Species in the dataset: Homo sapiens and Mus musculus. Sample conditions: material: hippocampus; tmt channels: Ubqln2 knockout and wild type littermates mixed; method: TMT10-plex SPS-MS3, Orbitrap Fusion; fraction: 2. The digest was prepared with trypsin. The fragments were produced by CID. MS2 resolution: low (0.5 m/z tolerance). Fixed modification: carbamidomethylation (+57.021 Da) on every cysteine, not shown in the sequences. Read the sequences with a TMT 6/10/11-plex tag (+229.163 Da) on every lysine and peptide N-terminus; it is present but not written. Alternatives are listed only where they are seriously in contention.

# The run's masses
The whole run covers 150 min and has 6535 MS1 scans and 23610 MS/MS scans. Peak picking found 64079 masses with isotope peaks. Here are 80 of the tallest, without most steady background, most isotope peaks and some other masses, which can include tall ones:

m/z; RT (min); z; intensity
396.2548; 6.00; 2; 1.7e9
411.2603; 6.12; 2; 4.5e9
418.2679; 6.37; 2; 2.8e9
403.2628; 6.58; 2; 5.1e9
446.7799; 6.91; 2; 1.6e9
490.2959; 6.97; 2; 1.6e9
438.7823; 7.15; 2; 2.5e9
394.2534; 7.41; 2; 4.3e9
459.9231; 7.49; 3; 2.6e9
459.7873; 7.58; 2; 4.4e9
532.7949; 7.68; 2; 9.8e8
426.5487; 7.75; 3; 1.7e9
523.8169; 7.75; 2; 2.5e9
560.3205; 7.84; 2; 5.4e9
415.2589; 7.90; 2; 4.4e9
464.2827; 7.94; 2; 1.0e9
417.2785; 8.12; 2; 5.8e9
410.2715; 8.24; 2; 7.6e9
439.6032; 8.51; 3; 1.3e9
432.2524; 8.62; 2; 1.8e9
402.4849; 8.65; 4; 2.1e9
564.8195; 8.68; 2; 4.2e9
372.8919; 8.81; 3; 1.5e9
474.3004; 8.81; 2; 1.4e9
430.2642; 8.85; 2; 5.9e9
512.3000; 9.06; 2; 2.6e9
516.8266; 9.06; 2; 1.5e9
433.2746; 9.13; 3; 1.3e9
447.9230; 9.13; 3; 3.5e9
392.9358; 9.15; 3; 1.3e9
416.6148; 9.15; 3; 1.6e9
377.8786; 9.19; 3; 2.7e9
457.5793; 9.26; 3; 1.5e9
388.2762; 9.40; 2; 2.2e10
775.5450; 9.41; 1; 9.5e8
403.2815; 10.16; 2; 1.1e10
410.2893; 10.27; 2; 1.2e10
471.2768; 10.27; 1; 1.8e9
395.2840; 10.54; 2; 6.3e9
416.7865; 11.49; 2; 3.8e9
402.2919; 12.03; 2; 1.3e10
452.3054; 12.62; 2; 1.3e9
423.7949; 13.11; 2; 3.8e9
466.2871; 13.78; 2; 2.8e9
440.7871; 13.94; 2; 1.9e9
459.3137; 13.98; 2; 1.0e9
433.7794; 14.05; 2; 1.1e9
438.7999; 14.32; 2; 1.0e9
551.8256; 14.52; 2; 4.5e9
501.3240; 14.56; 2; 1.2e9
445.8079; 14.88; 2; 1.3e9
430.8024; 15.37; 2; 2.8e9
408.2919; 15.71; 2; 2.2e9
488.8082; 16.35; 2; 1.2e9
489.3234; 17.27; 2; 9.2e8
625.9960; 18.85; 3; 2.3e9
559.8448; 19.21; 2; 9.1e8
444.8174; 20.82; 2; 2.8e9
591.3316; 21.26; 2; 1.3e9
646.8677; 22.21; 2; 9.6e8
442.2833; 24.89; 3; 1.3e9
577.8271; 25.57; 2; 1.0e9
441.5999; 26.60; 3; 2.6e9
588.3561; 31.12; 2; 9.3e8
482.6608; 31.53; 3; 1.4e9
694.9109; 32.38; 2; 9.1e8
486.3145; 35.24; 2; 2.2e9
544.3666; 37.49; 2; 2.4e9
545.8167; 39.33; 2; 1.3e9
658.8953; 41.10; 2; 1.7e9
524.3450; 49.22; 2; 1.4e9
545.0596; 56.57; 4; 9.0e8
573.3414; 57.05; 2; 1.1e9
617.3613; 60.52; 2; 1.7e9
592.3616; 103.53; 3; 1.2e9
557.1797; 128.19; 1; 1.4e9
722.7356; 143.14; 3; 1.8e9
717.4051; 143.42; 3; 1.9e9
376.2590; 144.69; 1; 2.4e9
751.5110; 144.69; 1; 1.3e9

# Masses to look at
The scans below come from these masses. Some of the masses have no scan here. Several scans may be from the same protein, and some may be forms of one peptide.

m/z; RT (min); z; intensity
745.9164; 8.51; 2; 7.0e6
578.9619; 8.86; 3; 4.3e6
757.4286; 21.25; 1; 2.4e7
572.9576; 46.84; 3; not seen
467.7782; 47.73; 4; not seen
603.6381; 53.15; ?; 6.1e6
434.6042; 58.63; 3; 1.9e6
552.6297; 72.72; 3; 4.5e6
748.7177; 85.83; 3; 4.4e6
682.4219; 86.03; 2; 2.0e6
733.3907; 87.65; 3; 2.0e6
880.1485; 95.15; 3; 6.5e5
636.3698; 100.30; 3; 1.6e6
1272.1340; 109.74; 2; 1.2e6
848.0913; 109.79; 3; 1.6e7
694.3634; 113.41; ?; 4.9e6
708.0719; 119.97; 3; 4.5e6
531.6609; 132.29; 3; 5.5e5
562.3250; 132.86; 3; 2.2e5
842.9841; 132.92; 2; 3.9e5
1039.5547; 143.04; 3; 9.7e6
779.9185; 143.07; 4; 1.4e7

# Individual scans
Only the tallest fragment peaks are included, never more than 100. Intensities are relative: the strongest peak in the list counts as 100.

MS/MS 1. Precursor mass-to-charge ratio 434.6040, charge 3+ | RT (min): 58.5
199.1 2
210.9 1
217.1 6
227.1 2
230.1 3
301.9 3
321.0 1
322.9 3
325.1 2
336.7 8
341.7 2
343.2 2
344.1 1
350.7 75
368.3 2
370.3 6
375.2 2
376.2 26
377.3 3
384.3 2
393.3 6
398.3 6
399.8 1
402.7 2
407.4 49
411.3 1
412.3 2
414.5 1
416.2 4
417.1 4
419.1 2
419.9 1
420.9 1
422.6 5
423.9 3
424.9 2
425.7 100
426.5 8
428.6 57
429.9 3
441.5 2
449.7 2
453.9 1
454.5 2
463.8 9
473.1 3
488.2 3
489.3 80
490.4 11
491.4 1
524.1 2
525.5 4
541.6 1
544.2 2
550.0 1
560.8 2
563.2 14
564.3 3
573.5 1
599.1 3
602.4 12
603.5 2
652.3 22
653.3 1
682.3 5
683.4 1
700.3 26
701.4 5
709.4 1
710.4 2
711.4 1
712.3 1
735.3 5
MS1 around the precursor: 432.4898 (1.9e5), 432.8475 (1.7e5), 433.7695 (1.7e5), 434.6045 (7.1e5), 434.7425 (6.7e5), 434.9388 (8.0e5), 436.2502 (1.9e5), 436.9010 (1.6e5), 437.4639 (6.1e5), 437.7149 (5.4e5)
Match: VCPNIIK - 35%; alternatively M(+15.99)PEPLIK - 20%; alternatively LGSGREPK - 5%
Peak identities (best match):
- b4++, 350.7
- y1+, 376.2
- y1+ isotope, 377.3
- y5++ or b5++, 407.4
- precursor-H2O+++, 428.6
- b6++, 463.8
- y2+, 489.3
- y2+ isotope, 490.4
- y3+, 602.4
- y3+ isotope, 603.5
- b4-H2O+, 682.3
- b4-H2O+ isotope, 683.4
- b4+, 700.3
- b4+ isotope, 701.4

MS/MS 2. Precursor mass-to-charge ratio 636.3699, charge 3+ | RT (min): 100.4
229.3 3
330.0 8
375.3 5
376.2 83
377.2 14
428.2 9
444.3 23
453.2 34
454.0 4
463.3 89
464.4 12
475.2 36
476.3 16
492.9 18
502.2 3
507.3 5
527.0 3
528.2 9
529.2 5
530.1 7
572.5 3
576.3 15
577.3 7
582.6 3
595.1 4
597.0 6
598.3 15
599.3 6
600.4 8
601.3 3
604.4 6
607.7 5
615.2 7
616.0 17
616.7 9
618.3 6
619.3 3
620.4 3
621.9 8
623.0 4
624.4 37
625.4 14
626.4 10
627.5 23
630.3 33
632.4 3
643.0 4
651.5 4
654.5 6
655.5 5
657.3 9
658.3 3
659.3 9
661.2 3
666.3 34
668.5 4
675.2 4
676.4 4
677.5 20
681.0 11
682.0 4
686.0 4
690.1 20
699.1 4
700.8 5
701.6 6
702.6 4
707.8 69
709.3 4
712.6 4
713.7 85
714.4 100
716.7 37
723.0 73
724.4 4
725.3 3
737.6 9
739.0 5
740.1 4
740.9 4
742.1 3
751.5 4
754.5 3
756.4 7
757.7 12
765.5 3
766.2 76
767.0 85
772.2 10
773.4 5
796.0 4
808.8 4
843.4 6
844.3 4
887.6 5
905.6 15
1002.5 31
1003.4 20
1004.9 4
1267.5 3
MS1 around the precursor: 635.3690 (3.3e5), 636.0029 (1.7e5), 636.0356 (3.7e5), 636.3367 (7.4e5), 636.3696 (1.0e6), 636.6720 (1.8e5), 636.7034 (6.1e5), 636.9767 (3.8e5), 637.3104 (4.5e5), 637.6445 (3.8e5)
Match: LQTSLTEPMTLSK - 99%
From: Docking protein 6 (Dok6, Q2MHE5)
Peak identities:
- y1+, 376.2
- y1+ isotope, 377.2
- b6-H2O++, 428.2
- y6-H2O++, 444.3
- y6++, 453.2
- y2+, 463.3
- y2+ isotope, 464.4
- b7-H2O++, 492.9
- y3+, 576.3
- y3+ isotope, 577.3
- b9++ or y9-H2O++, 616.0
- precursor-H2O+++, 630.3
- b10-H2O++, 657.3
- b4+ or y4-H2O+, 659.3
- b10++, 666.3
- y10++, 668.5
- y4+, 677.5
- b11++, 723.0
- b12++, 766.2
- y6+, 905.6
- b7+, 1002.5
- b7+ isotope, 1003.4

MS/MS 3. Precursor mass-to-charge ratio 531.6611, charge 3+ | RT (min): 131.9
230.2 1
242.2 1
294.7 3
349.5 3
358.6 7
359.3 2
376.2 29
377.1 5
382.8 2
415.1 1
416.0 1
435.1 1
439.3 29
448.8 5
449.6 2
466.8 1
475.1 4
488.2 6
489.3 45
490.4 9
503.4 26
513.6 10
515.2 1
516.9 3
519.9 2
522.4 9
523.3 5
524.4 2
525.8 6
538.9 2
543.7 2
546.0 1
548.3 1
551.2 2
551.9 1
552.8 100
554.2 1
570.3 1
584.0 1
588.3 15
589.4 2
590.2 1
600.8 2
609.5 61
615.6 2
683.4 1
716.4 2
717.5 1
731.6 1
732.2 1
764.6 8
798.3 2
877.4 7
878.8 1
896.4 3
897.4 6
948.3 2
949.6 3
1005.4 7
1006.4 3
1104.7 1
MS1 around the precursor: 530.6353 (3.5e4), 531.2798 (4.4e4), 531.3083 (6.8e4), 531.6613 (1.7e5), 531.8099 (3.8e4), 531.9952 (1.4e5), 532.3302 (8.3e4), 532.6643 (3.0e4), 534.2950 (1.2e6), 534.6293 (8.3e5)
Match: YEELLQVIK - 80%; alternatively YEELIQVLK - 15%
From: NADPH-dependent 3-demethoxyubiquinone 3-hydroxylase, mitochondrial (Coq7, P97478) (or a close relative)
Peak identities (best match):
- y3++, 294.7
- y4++, 358.6
- y1+, 376.2
- y1+ isotope, 377.1
- b5++, 439.3
- y2+, 489.3
- y2+ isotope, 490.4
- b6++, 503.4
- b2+, 522.4
- precursor-H2O+++, 525.8
- b7++, 552.8
- y3+, 588.3
- y3+ isotope, 589.4
- b8++, 609.5
- y4+, 716.4
- y4+ isotope, 717.5
- b5+, 877.4
- b6+, 1005.4
- b6+ isotope, 1006.4

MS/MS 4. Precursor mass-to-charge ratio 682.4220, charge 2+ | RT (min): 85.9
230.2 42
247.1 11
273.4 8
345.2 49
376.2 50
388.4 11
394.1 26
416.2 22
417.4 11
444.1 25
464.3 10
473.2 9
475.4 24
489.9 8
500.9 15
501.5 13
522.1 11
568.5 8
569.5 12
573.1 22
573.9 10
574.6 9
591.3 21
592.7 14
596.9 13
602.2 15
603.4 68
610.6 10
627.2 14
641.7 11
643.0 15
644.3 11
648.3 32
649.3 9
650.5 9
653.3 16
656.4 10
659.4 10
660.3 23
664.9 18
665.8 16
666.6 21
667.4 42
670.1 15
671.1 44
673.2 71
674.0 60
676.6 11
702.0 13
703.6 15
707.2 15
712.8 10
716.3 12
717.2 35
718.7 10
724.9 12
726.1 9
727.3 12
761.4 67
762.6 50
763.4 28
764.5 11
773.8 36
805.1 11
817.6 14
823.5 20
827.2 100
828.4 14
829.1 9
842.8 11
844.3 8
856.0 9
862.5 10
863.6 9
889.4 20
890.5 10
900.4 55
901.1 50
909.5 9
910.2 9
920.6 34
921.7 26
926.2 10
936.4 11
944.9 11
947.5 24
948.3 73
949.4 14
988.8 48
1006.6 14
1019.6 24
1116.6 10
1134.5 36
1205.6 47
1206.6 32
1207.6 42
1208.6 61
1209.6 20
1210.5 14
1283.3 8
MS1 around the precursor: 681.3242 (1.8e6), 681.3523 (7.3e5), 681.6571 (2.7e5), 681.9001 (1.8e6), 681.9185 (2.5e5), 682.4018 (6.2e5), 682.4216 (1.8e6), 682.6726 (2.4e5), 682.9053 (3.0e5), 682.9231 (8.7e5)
Match: DVGFLQVK - 99%
From: Multiple C2 and transmembrane domain-containing protein 1 (Mctp1, E9PV86)
Peak identities:
- b1+, 345.2
- y1+, 376.2
- a2+, 416.2
- b2+, 444.1
- a3+, 473.2
- y2+, 475.4
- y3+, 603.4
- b4+, 648.3
- b4+ isotope, 649.3
- precursor-H2O++, 673.2
- y4+, 716.3
- b5+, 761.4
- b6+, 889.4
- b6+ isotope, 890.5
- y6+, 920.6
- y7+, 1019.6

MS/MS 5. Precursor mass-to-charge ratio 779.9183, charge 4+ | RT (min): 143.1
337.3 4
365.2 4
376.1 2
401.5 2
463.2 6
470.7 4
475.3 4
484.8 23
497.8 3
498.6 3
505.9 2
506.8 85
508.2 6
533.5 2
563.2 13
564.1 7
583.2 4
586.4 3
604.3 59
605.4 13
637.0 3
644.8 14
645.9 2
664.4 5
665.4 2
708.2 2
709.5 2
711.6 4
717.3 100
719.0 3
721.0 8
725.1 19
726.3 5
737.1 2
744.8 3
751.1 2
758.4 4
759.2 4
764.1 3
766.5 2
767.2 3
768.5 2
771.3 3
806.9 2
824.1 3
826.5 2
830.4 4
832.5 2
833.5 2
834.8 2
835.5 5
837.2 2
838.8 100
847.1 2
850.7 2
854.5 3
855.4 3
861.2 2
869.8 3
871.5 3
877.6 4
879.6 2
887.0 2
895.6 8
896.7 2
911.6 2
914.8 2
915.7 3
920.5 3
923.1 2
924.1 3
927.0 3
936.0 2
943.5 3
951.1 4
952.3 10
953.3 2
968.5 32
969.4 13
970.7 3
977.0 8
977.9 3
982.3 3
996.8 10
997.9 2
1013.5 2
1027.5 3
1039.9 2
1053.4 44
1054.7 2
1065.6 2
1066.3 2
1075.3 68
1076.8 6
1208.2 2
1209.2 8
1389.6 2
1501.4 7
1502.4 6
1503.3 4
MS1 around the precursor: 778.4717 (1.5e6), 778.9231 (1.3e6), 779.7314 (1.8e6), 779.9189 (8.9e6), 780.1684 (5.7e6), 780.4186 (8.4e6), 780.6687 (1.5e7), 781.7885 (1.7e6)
Match: SSTVPPGLPVYLDLCYIPNHSNSK - 99%
From: Microtubule-associated protein 1B (Map1b, P14873)
Peak identities:
- y2+, 463.2
- b8++, 484.8
- y7++, 506.8
- y8++, 563.2
- b4+, 604.3
- b4+ isotope, 605.4
- y9++, 644.8
- y16+++, 717.3
- y10++, 725.1
- y12++, 838.8
- b7+, 855.4
- y13++, 895.6
- b8+, 968.5
- b8+ isotope, 969.4
- y14++, 977.0
- b16++, 996.8
- b17++, 1053.4
- b9+, 1065.6
- y16++, 1075.3

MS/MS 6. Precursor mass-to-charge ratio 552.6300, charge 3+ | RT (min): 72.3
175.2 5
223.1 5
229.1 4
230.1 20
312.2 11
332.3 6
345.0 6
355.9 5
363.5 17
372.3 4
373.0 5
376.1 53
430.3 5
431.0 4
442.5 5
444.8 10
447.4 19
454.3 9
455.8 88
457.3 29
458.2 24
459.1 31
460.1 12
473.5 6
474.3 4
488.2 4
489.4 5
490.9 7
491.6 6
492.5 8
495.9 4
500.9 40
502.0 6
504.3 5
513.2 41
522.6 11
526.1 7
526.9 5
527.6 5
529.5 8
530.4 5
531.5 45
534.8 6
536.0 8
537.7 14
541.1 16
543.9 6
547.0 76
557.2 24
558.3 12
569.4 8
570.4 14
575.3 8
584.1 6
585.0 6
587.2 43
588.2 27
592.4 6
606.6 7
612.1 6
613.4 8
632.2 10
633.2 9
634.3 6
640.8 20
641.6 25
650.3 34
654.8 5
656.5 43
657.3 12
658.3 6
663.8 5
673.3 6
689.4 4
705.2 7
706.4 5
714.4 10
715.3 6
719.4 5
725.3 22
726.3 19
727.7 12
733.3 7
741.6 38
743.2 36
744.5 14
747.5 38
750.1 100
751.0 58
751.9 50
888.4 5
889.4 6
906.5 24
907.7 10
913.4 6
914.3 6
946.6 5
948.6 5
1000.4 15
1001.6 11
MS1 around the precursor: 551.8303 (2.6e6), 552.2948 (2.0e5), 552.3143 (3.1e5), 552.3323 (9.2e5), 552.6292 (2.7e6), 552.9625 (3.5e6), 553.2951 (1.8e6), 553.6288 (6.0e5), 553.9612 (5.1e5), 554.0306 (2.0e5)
Match: DLVVSYYQFHR - 99%
From: Sulfotransferase 4A1 (Sult4a1, P63046)
Peak identities:
- y2+, 312.2
- b1+, 345.0
- y5++, 376.1
- a2+, 430.3
- b6-H2O++, 444.8
- y6++, 457.3
- y3+, 459.1
- y3+ isotope, 460.1
- y7++, 500.9
- b3+, 557.2
- b3+ isotope, 558.3
- y4+, 587.2
- y10++ or b4+, 656.5
- b5-H2O+, 725.3
- b10++, 741.6
- b5+, 743.2
- y5+, 750.1
- y5+ isotope, 751.0
- b6+, 906.5
- b6+ isotope, 907.7
- y6+, 913.4
- y7+, 1000.4

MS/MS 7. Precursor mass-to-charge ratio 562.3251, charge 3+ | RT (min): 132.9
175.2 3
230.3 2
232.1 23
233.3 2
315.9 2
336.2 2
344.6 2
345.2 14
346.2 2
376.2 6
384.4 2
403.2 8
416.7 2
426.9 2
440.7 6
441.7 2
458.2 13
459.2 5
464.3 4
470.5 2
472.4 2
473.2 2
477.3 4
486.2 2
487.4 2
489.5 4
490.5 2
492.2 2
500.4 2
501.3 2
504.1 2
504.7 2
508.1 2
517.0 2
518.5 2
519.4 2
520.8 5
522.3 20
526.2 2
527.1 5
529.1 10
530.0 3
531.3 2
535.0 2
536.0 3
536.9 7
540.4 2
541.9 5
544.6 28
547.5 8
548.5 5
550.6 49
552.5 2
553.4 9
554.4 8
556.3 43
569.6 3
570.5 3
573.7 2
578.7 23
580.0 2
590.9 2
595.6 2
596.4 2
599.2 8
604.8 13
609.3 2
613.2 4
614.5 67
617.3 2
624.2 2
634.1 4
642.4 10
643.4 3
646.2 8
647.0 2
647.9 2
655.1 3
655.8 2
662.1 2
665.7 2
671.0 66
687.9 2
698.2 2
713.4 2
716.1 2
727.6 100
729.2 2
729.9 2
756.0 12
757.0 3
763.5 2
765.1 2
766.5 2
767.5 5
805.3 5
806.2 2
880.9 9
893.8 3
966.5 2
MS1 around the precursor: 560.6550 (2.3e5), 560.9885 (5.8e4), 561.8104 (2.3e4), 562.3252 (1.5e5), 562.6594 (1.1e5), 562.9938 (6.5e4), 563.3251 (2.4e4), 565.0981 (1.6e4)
Match: GGPGDPGLYLALLGR - 99%
From: Neuferricin (Cyb5d2, Q5SSH8)
Peak identities:
- y1+, 175.2
- y2+, 232.1
- y3+, 345.2
- y4+, 458.2
- y4+ isotope, 459.2
- b9++, 522.3
- y5+, 529.1
- y5+ isotope, 530.0
- y10++, 536.9
- precursor-H2O+++, 556.3
- b10++, 578.7
- b5+, 613.2
- b11++, 614.5
- y6+, 642.4
- y6+ isotope, 643.4
- b12++, 671.0
- b13++, 727.6
- b14++, 756.0

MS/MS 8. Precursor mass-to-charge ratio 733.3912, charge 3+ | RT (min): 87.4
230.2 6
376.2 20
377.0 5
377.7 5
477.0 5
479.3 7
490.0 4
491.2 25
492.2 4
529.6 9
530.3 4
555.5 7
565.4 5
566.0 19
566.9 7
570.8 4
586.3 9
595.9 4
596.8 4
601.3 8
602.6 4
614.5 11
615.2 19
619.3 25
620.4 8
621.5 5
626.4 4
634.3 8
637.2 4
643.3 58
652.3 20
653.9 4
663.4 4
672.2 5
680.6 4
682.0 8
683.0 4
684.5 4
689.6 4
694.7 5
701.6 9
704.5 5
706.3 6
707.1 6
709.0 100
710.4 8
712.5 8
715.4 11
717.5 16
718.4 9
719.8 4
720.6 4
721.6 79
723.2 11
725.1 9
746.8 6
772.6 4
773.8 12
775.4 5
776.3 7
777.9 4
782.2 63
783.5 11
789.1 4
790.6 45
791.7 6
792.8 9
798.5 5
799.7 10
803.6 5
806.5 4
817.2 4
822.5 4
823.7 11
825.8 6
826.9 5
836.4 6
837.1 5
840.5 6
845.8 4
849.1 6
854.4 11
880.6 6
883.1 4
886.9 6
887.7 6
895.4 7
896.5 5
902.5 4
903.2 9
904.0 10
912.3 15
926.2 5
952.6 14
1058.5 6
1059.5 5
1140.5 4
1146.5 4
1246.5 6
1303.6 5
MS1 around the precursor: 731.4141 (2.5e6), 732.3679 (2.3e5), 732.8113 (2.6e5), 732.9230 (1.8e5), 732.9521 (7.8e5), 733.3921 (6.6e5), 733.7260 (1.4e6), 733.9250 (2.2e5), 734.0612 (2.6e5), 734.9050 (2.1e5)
Match: ESPVSDLTSTGLYQDK - 99%
From: Microtubule-associated protein 1B (Map1b, P14873)
Peak identities:
- y1+, 376.2
- y1+ isotope, 377.0
- y2+, 491.2
- y2+ isotope, 492.2
- b8++, 529.6
- y8++, 570.8
- y3-H2O+, 601.3
- y3+, 619.3
- y3+ isotope, 620.4
- b11-H2O++, 643.3
- b11++, 652.3
- b12++, 709.0
- y4+, 782.2
- b13++, 790.6
- b14++, 854.4
- y5+, 895.4
- y5+ isotope, 896.5
- y6+, 952.6
- b8+, 1058.5
- y8+, 1140.5
- b10+, 1246.5
- b11+, 1303.6

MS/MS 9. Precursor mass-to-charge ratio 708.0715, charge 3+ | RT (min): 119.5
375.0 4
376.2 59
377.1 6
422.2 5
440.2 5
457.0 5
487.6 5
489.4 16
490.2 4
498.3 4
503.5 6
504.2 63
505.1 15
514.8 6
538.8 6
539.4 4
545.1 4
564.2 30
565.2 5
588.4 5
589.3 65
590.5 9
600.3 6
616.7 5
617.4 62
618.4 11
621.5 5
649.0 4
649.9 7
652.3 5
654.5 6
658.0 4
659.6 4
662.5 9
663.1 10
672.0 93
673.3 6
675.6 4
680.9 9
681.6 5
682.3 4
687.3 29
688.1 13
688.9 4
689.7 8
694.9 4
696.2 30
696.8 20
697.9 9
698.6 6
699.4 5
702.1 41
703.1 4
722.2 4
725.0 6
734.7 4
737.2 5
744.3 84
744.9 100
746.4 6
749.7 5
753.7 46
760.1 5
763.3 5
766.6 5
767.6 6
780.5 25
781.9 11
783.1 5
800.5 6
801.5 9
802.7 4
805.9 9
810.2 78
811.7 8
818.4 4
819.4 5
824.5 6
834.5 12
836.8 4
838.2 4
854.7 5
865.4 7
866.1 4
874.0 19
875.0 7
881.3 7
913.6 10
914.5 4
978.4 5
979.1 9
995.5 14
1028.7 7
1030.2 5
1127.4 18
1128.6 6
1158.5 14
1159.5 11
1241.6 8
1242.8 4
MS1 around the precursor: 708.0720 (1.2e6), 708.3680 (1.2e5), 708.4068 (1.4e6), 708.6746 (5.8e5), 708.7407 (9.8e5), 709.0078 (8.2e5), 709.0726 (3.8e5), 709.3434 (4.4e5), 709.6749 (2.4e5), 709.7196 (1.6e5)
Match: M(+15.99)VIPGGIDVNTYLQK - 99%
From: Dihydropyrimidinase-related protein 1 (Crmp1, P97427)
Peak identities:
- y1+, 376.2
- y2+, 504.2
- y2+ isotope, 505.1
- b9++, 564.2
- b3+, 589.3
- b3+ isotope, 590.5
- y3-NH3+, 600.3
- y3+, 617.4
- y3+ isotope, 618.4
- b11++, 672.0
- precursor-H2O+++, 702.1
- b12-H2O++, 744.3
- b12++, 753.7
- y4+, 780.5
- b13++, 810.2
- b14++ or y14++, 874.0
- y5+, 881.3
- b7+, 913.6
- b7+ isotope, 914.5
- y6+, 995.5
- b9+, 1127.4
- b9+ isotope, 1128.6
- b10+, 1241.6
- b10+ isotope, 1242.8

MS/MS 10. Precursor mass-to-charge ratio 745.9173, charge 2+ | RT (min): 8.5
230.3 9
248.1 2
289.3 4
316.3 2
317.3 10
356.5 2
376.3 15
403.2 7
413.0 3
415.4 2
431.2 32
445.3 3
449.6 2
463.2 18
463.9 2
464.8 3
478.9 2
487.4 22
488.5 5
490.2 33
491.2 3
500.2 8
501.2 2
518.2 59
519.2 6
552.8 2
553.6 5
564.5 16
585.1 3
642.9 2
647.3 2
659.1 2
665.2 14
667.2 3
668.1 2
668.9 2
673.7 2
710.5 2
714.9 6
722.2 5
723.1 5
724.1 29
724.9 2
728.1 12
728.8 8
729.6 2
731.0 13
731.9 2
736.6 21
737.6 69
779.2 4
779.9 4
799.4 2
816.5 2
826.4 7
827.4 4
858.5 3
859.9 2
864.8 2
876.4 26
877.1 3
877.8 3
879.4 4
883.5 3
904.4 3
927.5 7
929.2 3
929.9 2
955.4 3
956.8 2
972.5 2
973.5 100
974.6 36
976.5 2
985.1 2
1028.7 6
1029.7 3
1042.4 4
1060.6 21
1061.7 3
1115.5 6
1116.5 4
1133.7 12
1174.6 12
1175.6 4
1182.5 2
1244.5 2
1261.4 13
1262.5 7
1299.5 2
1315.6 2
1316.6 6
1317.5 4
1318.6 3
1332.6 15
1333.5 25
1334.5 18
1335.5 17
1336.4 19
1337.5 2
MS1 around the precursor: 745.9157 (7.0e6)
Match: SNSPPNTTSK - 99%
From: Phosphatidylinositol 3,4,5-trisphosphate-dependent Rac exchanger 2 protein (Prex2, Q3LAC4)
Peak identities:
- a1+, 289.3
- b1+, 317.3
- y1+, 376.3
- a2+, 403.2
- b2+, 431.2
- y2-H2O+, 445.3
- y2+, 463.2
- y7++, 487.4
- a3+, 490.2
- b3-H2O+, 500.2
- b3+, 518.2
- b3+ isotope, 519.2
- y3+, 564.5
- y4-H2O+, 647.3
- y4+, 665.2
- precursor-H2O++, 736.6
- b6+, 826.4
- b6+ isotope, 827.4
- y6-H2O+, 858.5
- y6+, 876.4
- b7+, 927.5
- y7-H2O+, 955.4
- y7+, 973.5
- y7+ isotope, 974.6
- y8-H2O+, 1042.4
- y8+, 1060.6
- y8+ isotope, 1061.7
- b9+, 1115.5
- b9+ isotope, 1116.5
- y9+, 1174.6
- y9+ isotope, 1175.6

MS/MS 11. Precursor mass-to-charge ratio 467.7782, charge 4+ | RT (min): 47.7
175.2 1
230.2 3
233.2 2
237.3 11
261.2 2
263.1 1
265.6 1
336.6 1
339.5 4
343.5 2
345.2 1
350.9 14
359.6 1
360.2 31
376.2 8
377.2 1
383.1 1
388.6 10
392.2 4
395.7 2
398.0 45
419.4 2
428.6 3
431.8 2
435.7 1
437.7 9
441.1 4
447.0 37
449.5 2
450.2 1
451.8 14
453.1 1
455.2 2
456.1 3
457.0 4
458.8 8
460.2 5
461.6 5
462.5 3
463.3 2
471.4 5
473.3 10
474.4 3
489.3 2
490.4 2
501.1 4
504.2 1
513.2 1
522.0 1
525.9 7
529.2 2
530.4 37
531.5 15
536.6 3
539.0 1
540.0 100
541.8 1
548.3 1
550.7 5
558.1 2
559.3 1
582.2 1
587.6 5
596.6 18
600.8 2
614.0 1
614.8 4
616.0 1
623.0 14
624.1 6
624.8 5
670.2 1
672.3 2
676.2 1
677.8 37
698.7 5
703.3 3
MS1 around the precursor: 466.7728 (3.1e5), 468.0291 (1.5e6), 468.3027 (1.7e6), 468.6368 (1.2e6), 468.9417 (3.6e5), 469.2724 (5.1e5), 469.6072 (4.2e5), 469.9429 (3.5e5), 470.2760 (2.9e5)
Match: RAQEINHLFGPK - 98%
From: Aspartoacylase (Aspa, Q8R3P0)
Peak identities:
- y2++, 237.3
- b7+++, 360.2
- y1+, 376.2
- y1+ isotope, 377.2
- b8+++, 398.0
- b9+++, 447.0
- y2+, 473.3
- y2+ isotope, 474.4
- y3+, 530.4
- y3+ isotope, 531.5
- b7++, 540.0
- b8++, 596.6

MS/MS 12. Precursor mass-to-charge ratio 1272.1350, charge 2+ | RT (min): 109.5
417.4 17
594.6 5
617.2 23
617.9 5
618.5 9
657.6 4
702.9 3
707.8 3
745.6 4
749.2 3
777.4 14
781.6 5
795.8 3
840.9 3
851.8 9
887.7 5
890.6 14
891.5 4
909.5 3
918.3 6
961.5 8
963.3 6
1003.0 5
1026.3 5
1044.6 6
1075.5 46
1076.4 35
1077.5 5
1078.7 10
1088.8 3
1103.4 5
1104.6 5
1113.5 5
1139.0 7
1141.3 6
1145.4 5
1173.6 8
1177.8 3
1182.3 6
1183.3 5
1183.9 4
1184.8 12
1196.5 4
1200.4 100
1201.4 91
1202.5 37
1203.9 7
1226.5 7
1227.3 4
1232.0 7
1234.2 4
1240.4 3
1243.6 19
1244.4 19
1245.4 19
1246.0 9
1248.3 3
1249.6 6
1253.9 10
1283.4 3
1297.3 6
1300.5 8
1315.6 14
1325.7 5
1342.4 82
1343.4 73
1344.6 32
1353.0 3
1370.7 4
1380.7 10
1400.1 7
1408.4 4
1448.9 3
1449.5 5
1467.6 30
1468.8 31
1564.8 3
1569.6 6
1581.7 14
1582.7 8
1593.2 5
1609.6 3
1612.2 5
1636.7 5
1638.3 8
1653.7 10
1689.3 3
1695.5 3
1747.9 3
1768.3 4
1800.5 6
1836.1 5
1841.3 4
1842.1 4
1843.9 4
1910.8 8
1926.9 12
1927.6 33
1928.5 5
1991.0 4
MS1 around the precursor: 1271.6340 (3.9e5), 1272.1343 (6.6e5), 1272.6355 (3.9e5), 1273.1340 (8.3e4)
Match: GSAGDCLANPAVPWSQGIDIER selected as M+1 - 85%; alternatively GSAGDCLANPAVPWSQ(+0.98)GIDIER - 5%; alternatively GSAGDCLAN(+0.98)PAVPWSQGIDIER - 5%
From: Glutamate receptor 3 (Gria3, Q9Z2W9)
Peak identities (best match):
- y3+ or a3+, 417.4
- b5+, 617.2
- a6+, 749.2
- b6+, 777.4
- b7+, 890.6
- b7+ isotope, 891.5
- b8+, 961.5
- b9+, 1075.5
- b9+ isotope, 1076.4
- y9+, 1103.4
- y10+, 1200.4
- y10+ isotope, 1201.4
- b11-NH3+, 1226.5
- b11+, 1243.6
- b12-NH3+, 1325.7
- b12+, 1342.4
- b12+ isotope, 1343.4
- y12+, 1370.7
- y13+, 1467.6
- y14-NH3+, 1564.8
- y14+, 1581.7
- y14+ isotope, 1582.7
- y16-H2O+, 1747.9

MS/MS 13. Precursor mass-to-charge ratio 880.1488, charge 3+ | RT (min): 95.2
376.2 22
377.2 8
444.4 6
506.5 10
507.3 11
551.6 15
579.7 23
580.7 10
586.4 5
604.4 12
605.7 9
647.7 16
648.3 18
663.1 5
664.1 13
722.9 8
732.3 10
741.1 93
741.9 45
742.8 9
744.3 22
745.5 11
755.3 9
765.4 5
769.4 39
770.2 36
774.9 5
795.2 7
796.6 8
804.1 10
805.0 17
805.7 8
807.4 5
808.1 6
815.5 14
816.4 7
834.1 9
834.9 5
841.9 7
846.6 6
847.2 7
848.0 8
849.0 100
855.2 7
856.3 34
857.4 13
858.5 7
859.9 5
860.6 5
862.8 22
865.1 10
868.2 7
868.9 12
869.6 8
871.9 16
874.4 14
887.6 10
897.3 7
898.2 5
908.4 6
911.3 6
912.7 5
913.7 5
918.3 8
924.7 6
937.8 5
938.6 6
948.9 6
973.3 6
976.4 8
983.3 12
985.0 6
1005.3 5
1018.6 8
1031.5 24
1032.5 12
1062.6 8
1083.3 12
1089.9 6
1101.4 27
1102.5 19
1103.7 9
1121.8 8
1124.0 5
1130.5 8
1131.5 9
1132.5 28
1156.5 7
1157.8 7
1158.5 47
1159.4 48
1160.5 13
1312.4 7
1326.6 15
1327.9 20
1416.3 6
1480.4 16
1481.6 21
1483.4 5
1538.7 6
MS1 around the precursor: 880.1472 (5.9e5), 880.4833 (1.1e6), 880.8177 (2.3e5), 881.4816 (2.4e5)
Match: CASPVAASGAGPGPVVNAELEVK - 99%
From: SLAIN motif-containing protein 1 (Slain1, Q68FF7)
Peak identities:
- y1+, 376.2
- b11++, 579.7
- y3+, 604.4
- b13-H2O++, 647.7
- y10++, 664.1
- y12++, 741.1
- b5+, 744.3
- b5+ isotope, 745.5
- y13++, 769.4
- y14++, 805.0
- b6+, 815.5
- b6+ isotope, 816.4
- y5+, 846.6
- precursor-H2O+++, 874.4
- b8+, 973.3
- y7+, 1031.5
- y7+ isotope, 1032.5
- b10-H2O+, 1083.3
- b10+, 1101.4
- b10+ isotope, 1102.5
- y8+, 1130.5
- b11+, 1158.5
- b13+, 1312.4
- y10+, 1326.6

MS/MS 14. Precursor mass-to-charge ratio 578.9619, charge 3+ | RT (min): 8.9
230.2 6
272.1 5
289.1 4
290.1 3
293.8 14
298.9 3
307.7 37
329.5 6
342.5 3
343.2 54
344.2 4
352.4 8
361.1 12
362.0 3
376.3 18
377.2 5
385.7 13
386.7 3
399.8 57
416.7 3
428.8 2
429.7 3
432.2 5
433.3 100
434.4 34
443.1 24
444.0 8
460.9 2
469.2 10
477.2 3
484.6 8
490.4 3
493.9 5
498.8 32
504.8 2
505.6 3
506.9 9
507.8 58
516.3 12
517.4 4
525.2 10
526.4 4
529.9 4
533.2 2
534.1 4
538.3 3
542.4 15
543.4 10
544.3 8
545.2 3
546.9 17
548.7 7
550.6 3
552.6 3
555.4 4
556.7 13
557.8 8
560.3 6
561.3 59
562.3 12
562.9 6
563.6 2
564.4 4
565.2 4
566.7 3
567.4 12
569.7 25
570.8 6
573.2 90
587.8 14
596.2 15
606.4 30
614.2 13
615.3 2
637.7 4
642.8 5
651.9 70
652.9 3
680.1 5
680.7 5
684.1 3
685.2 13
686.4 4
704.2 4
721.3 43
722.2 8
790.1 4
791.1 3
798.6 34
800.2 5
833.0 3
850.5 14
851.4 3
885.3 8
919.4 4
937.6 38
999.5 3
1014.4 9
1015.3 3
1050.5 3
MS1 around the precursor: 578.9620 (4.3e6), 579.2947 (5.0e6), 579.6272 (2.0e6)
Match: CSHALSECQGK - 99%
From: Oxysterol-binding protein (Osbpl7, A2A716)
Peak identities:
- b3++, 307.7
- b4++, 343.2
- y1+, 376.3
- y1+ isotope, 377.2
- b5++, 399.8
- y2+, 433.3
- y2+ isotope, 434.4
- b6++, 443.1
- y6++, 469.2
- b2+, 477.2
- b7-H2O++, 498.8
- b7++, 507.8
- y3+, 561.3
- y3+ isotope, 562.3
- precursor-H2O+++, 573.2
- b8++, 587.8
- b3-H2O+, 596.2
- b3+, 614.2
- b3+ isotope, 615.3
- b9++, 651.9
- b4+, 685.2
- b4+ isotope, 686.4
- y4+, 721.3
- y4+ isotope, 722.2
- b5+, 798.6
- y5+, 850.5
- y5+ isotope, 851.4
- b6+, 885.3
- y6+, 937.6
- b7+, 1014.4
- b7+ isotope, 1015.3
- y7+, 1050.5

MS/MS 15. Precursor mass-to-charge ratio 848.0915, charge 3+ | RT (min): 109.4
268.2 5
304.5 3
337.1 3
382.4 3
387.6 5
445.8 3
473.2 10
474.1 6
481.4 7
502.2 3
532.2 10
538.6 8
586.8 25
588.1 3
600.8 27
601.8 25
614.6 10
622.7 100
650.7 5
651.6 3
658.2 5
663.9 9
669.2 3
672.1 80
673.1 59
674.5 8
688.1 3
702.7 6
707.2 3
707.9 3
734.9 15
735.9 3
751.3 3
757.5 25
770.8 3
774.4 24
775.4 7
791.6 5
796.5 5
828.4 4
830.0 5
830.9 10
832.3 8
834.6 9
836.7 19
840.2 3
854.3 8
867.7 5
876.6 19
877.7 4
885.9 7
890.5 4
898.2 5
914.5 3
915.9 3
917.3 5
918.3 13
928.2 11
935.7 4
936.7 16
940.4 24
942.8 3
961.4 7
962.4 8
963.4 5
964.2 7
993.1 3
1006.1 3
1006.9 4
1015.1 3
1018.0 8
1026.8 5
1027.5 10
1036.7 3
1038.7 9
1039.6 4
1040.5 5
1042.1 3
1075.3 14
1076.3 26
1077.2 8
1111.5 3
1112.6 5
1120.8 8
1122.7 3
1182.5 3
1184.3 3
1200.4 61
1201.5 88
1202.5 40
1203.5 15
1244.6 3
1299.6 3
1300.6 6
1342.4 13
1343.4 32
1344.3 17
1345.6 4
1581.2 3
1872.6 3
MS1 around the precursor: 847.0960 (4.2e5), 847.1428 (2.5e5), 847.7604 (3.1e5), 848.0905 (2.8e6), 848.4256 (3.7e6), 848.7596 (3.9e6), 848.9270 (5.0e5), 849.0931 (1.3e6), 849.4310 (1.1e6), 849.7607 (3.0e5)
Match: GSAGDCLANPAVPWSQGIDIER - 90%
From: Glutamate receptor 3 (Gria3, Q9Z2W9)
Peak identities:
- b4+, 502.2
- y4+, 532.2
- b10++, 586.8
- y10++, 600.8
- b11++, 622.7
- b12++, 672.1
- y8+, 917.3
- b17-H2O++, 940.4
- b8+, 961.4
- b9+, 1075.3
- y20-H2O++ or y20-NH3++, 1076.3
- y10-H2O+, 1182.5
- y10+, 1200.4
- y11+, 1299.6
- b12+, 1342.4

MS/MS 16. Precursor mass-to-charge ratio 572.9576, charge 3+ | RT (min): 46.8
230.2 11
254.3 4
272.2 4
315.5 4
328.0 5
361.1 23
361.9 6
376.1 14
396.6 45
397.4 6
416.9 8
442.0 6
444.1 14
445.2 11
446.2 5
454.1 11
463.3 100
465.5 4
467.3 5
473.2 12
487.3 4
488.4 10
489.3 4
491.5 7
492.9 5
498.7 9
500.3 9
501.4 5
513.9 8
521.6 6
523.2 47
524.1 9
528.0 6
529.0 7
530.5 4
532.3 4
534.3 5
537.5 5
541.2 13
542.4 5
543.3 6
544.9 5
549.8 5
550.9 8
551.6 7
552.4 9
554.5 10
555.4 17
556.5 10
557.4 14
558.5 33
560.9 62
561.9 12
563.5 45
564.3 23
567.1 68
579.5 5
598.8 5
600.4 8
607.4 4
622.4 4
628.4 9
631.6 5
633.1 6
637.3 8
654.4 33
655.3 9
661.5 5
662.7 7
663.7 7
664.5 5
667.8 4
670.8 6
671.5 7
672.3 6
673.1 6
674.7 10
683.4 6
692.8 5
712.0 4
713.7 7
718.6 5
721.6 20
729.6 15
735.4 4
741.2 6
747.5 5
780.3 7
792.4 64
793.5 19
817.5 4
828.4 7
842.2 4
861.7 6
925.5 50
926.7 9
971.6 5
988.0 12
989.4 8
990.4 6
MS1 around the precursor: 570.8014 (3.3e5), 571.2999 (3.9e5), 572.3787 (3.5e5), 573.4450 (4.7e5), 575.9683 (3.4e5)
Match: APCYAPSSPLPGDR - 99%
From: 5-azacytidine-induced protein 2 (Azi2, Q9QYP6)
Peak identities:
- y4+, 444.1
- y9++, 463.3
- y10++, 498.7
- b8-H2O++, 523.2
- y5+, 557.4
- b3+, 558.5
- precursor-H2O+++, 567.1
- b10-H2O++, 628.4
- b10++ or y6-NH3+, 637.3
- y6+, 654.4
- y6+ isotope, 655.3
- b5+, 792.4
- b5+ isotope, 793.5
- y9+, 925.5
- y9+ isotope, 926.7

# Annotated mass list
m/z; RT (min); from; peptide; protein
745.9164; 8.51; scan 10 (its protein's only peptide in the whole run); SNSPPNTTSK; Prex2 (rests on one peptide)
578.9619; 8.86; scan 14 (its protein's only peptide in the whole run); CSHALSECQGK; Osbpl7 (rests on one peptide)
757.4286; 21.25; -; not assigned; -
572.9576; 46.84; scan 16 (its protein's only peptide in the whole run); APCYAPSSPLPGDR; Azi2 (rests on one peptide)
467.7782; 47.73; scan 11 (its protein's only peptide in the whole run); RAQEINHLFGPK; Aspa (rests on one peptide)
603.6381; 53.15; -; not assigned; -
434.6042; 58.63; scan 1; VCPNIIK (only a guess); -
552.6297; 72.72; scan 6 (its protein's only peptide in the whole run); DLVVSYYQFHR; Sult4a1 (rests on one peptide)
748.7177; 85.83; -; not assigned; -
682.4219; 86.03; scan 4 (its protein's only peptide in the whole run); DVGFLQVK; Mctp1 (rests on one peptide)
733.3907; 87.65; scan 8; ESPVSDLTSTGLYQDK; Map1b
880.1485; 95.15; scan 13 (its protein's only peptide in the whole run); CASPVAASGAGPGPVVNAELEVK; Slain1 (rests on one peptide)
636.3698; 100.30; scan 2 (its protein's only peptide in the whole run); LQTSLTEPMTLSK; Dok6 (rests on one peptide)
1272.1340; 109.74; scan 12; GSAGDCLANPAVPWSQGIDIER selected as M+1; Gria3
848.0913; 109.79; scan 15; GSAGDCLANPAVPWSQGIDIER; Gria3
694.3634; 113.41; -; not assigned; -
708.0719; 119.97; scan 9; M(+15.99)VIPGGIDVNTYLQK; Crmp1
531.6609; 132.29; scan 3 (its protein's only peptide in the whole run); YEELLQVIK (I or L uncertain); Coq7 (or a close relative) (rests on one peptide)
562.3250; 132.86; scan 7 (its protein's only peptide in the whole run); GGPGDPGLYLALLGR; Cyb5d2 (rests on one peptide)
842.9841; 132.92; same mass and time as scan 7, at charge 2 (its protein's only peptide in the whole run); GGPGDPGLYLALLGR; Cyb5d2 (rests on one peptide)
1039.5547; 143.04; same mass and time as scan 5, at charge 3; SSTVPPGLPVYLDLCYIPNHSNSK; Map1b
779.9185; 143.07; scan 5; SSTVPPGLPVYLDLCYIPNHSNSK; Map1b

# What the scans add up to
- Scans 5 and 8: 2 peptides of Microtubule-associated protein 1B (Map1b, P14873). These scans cover residues 1437-1452 and 2343-2366 of its 2464 residues.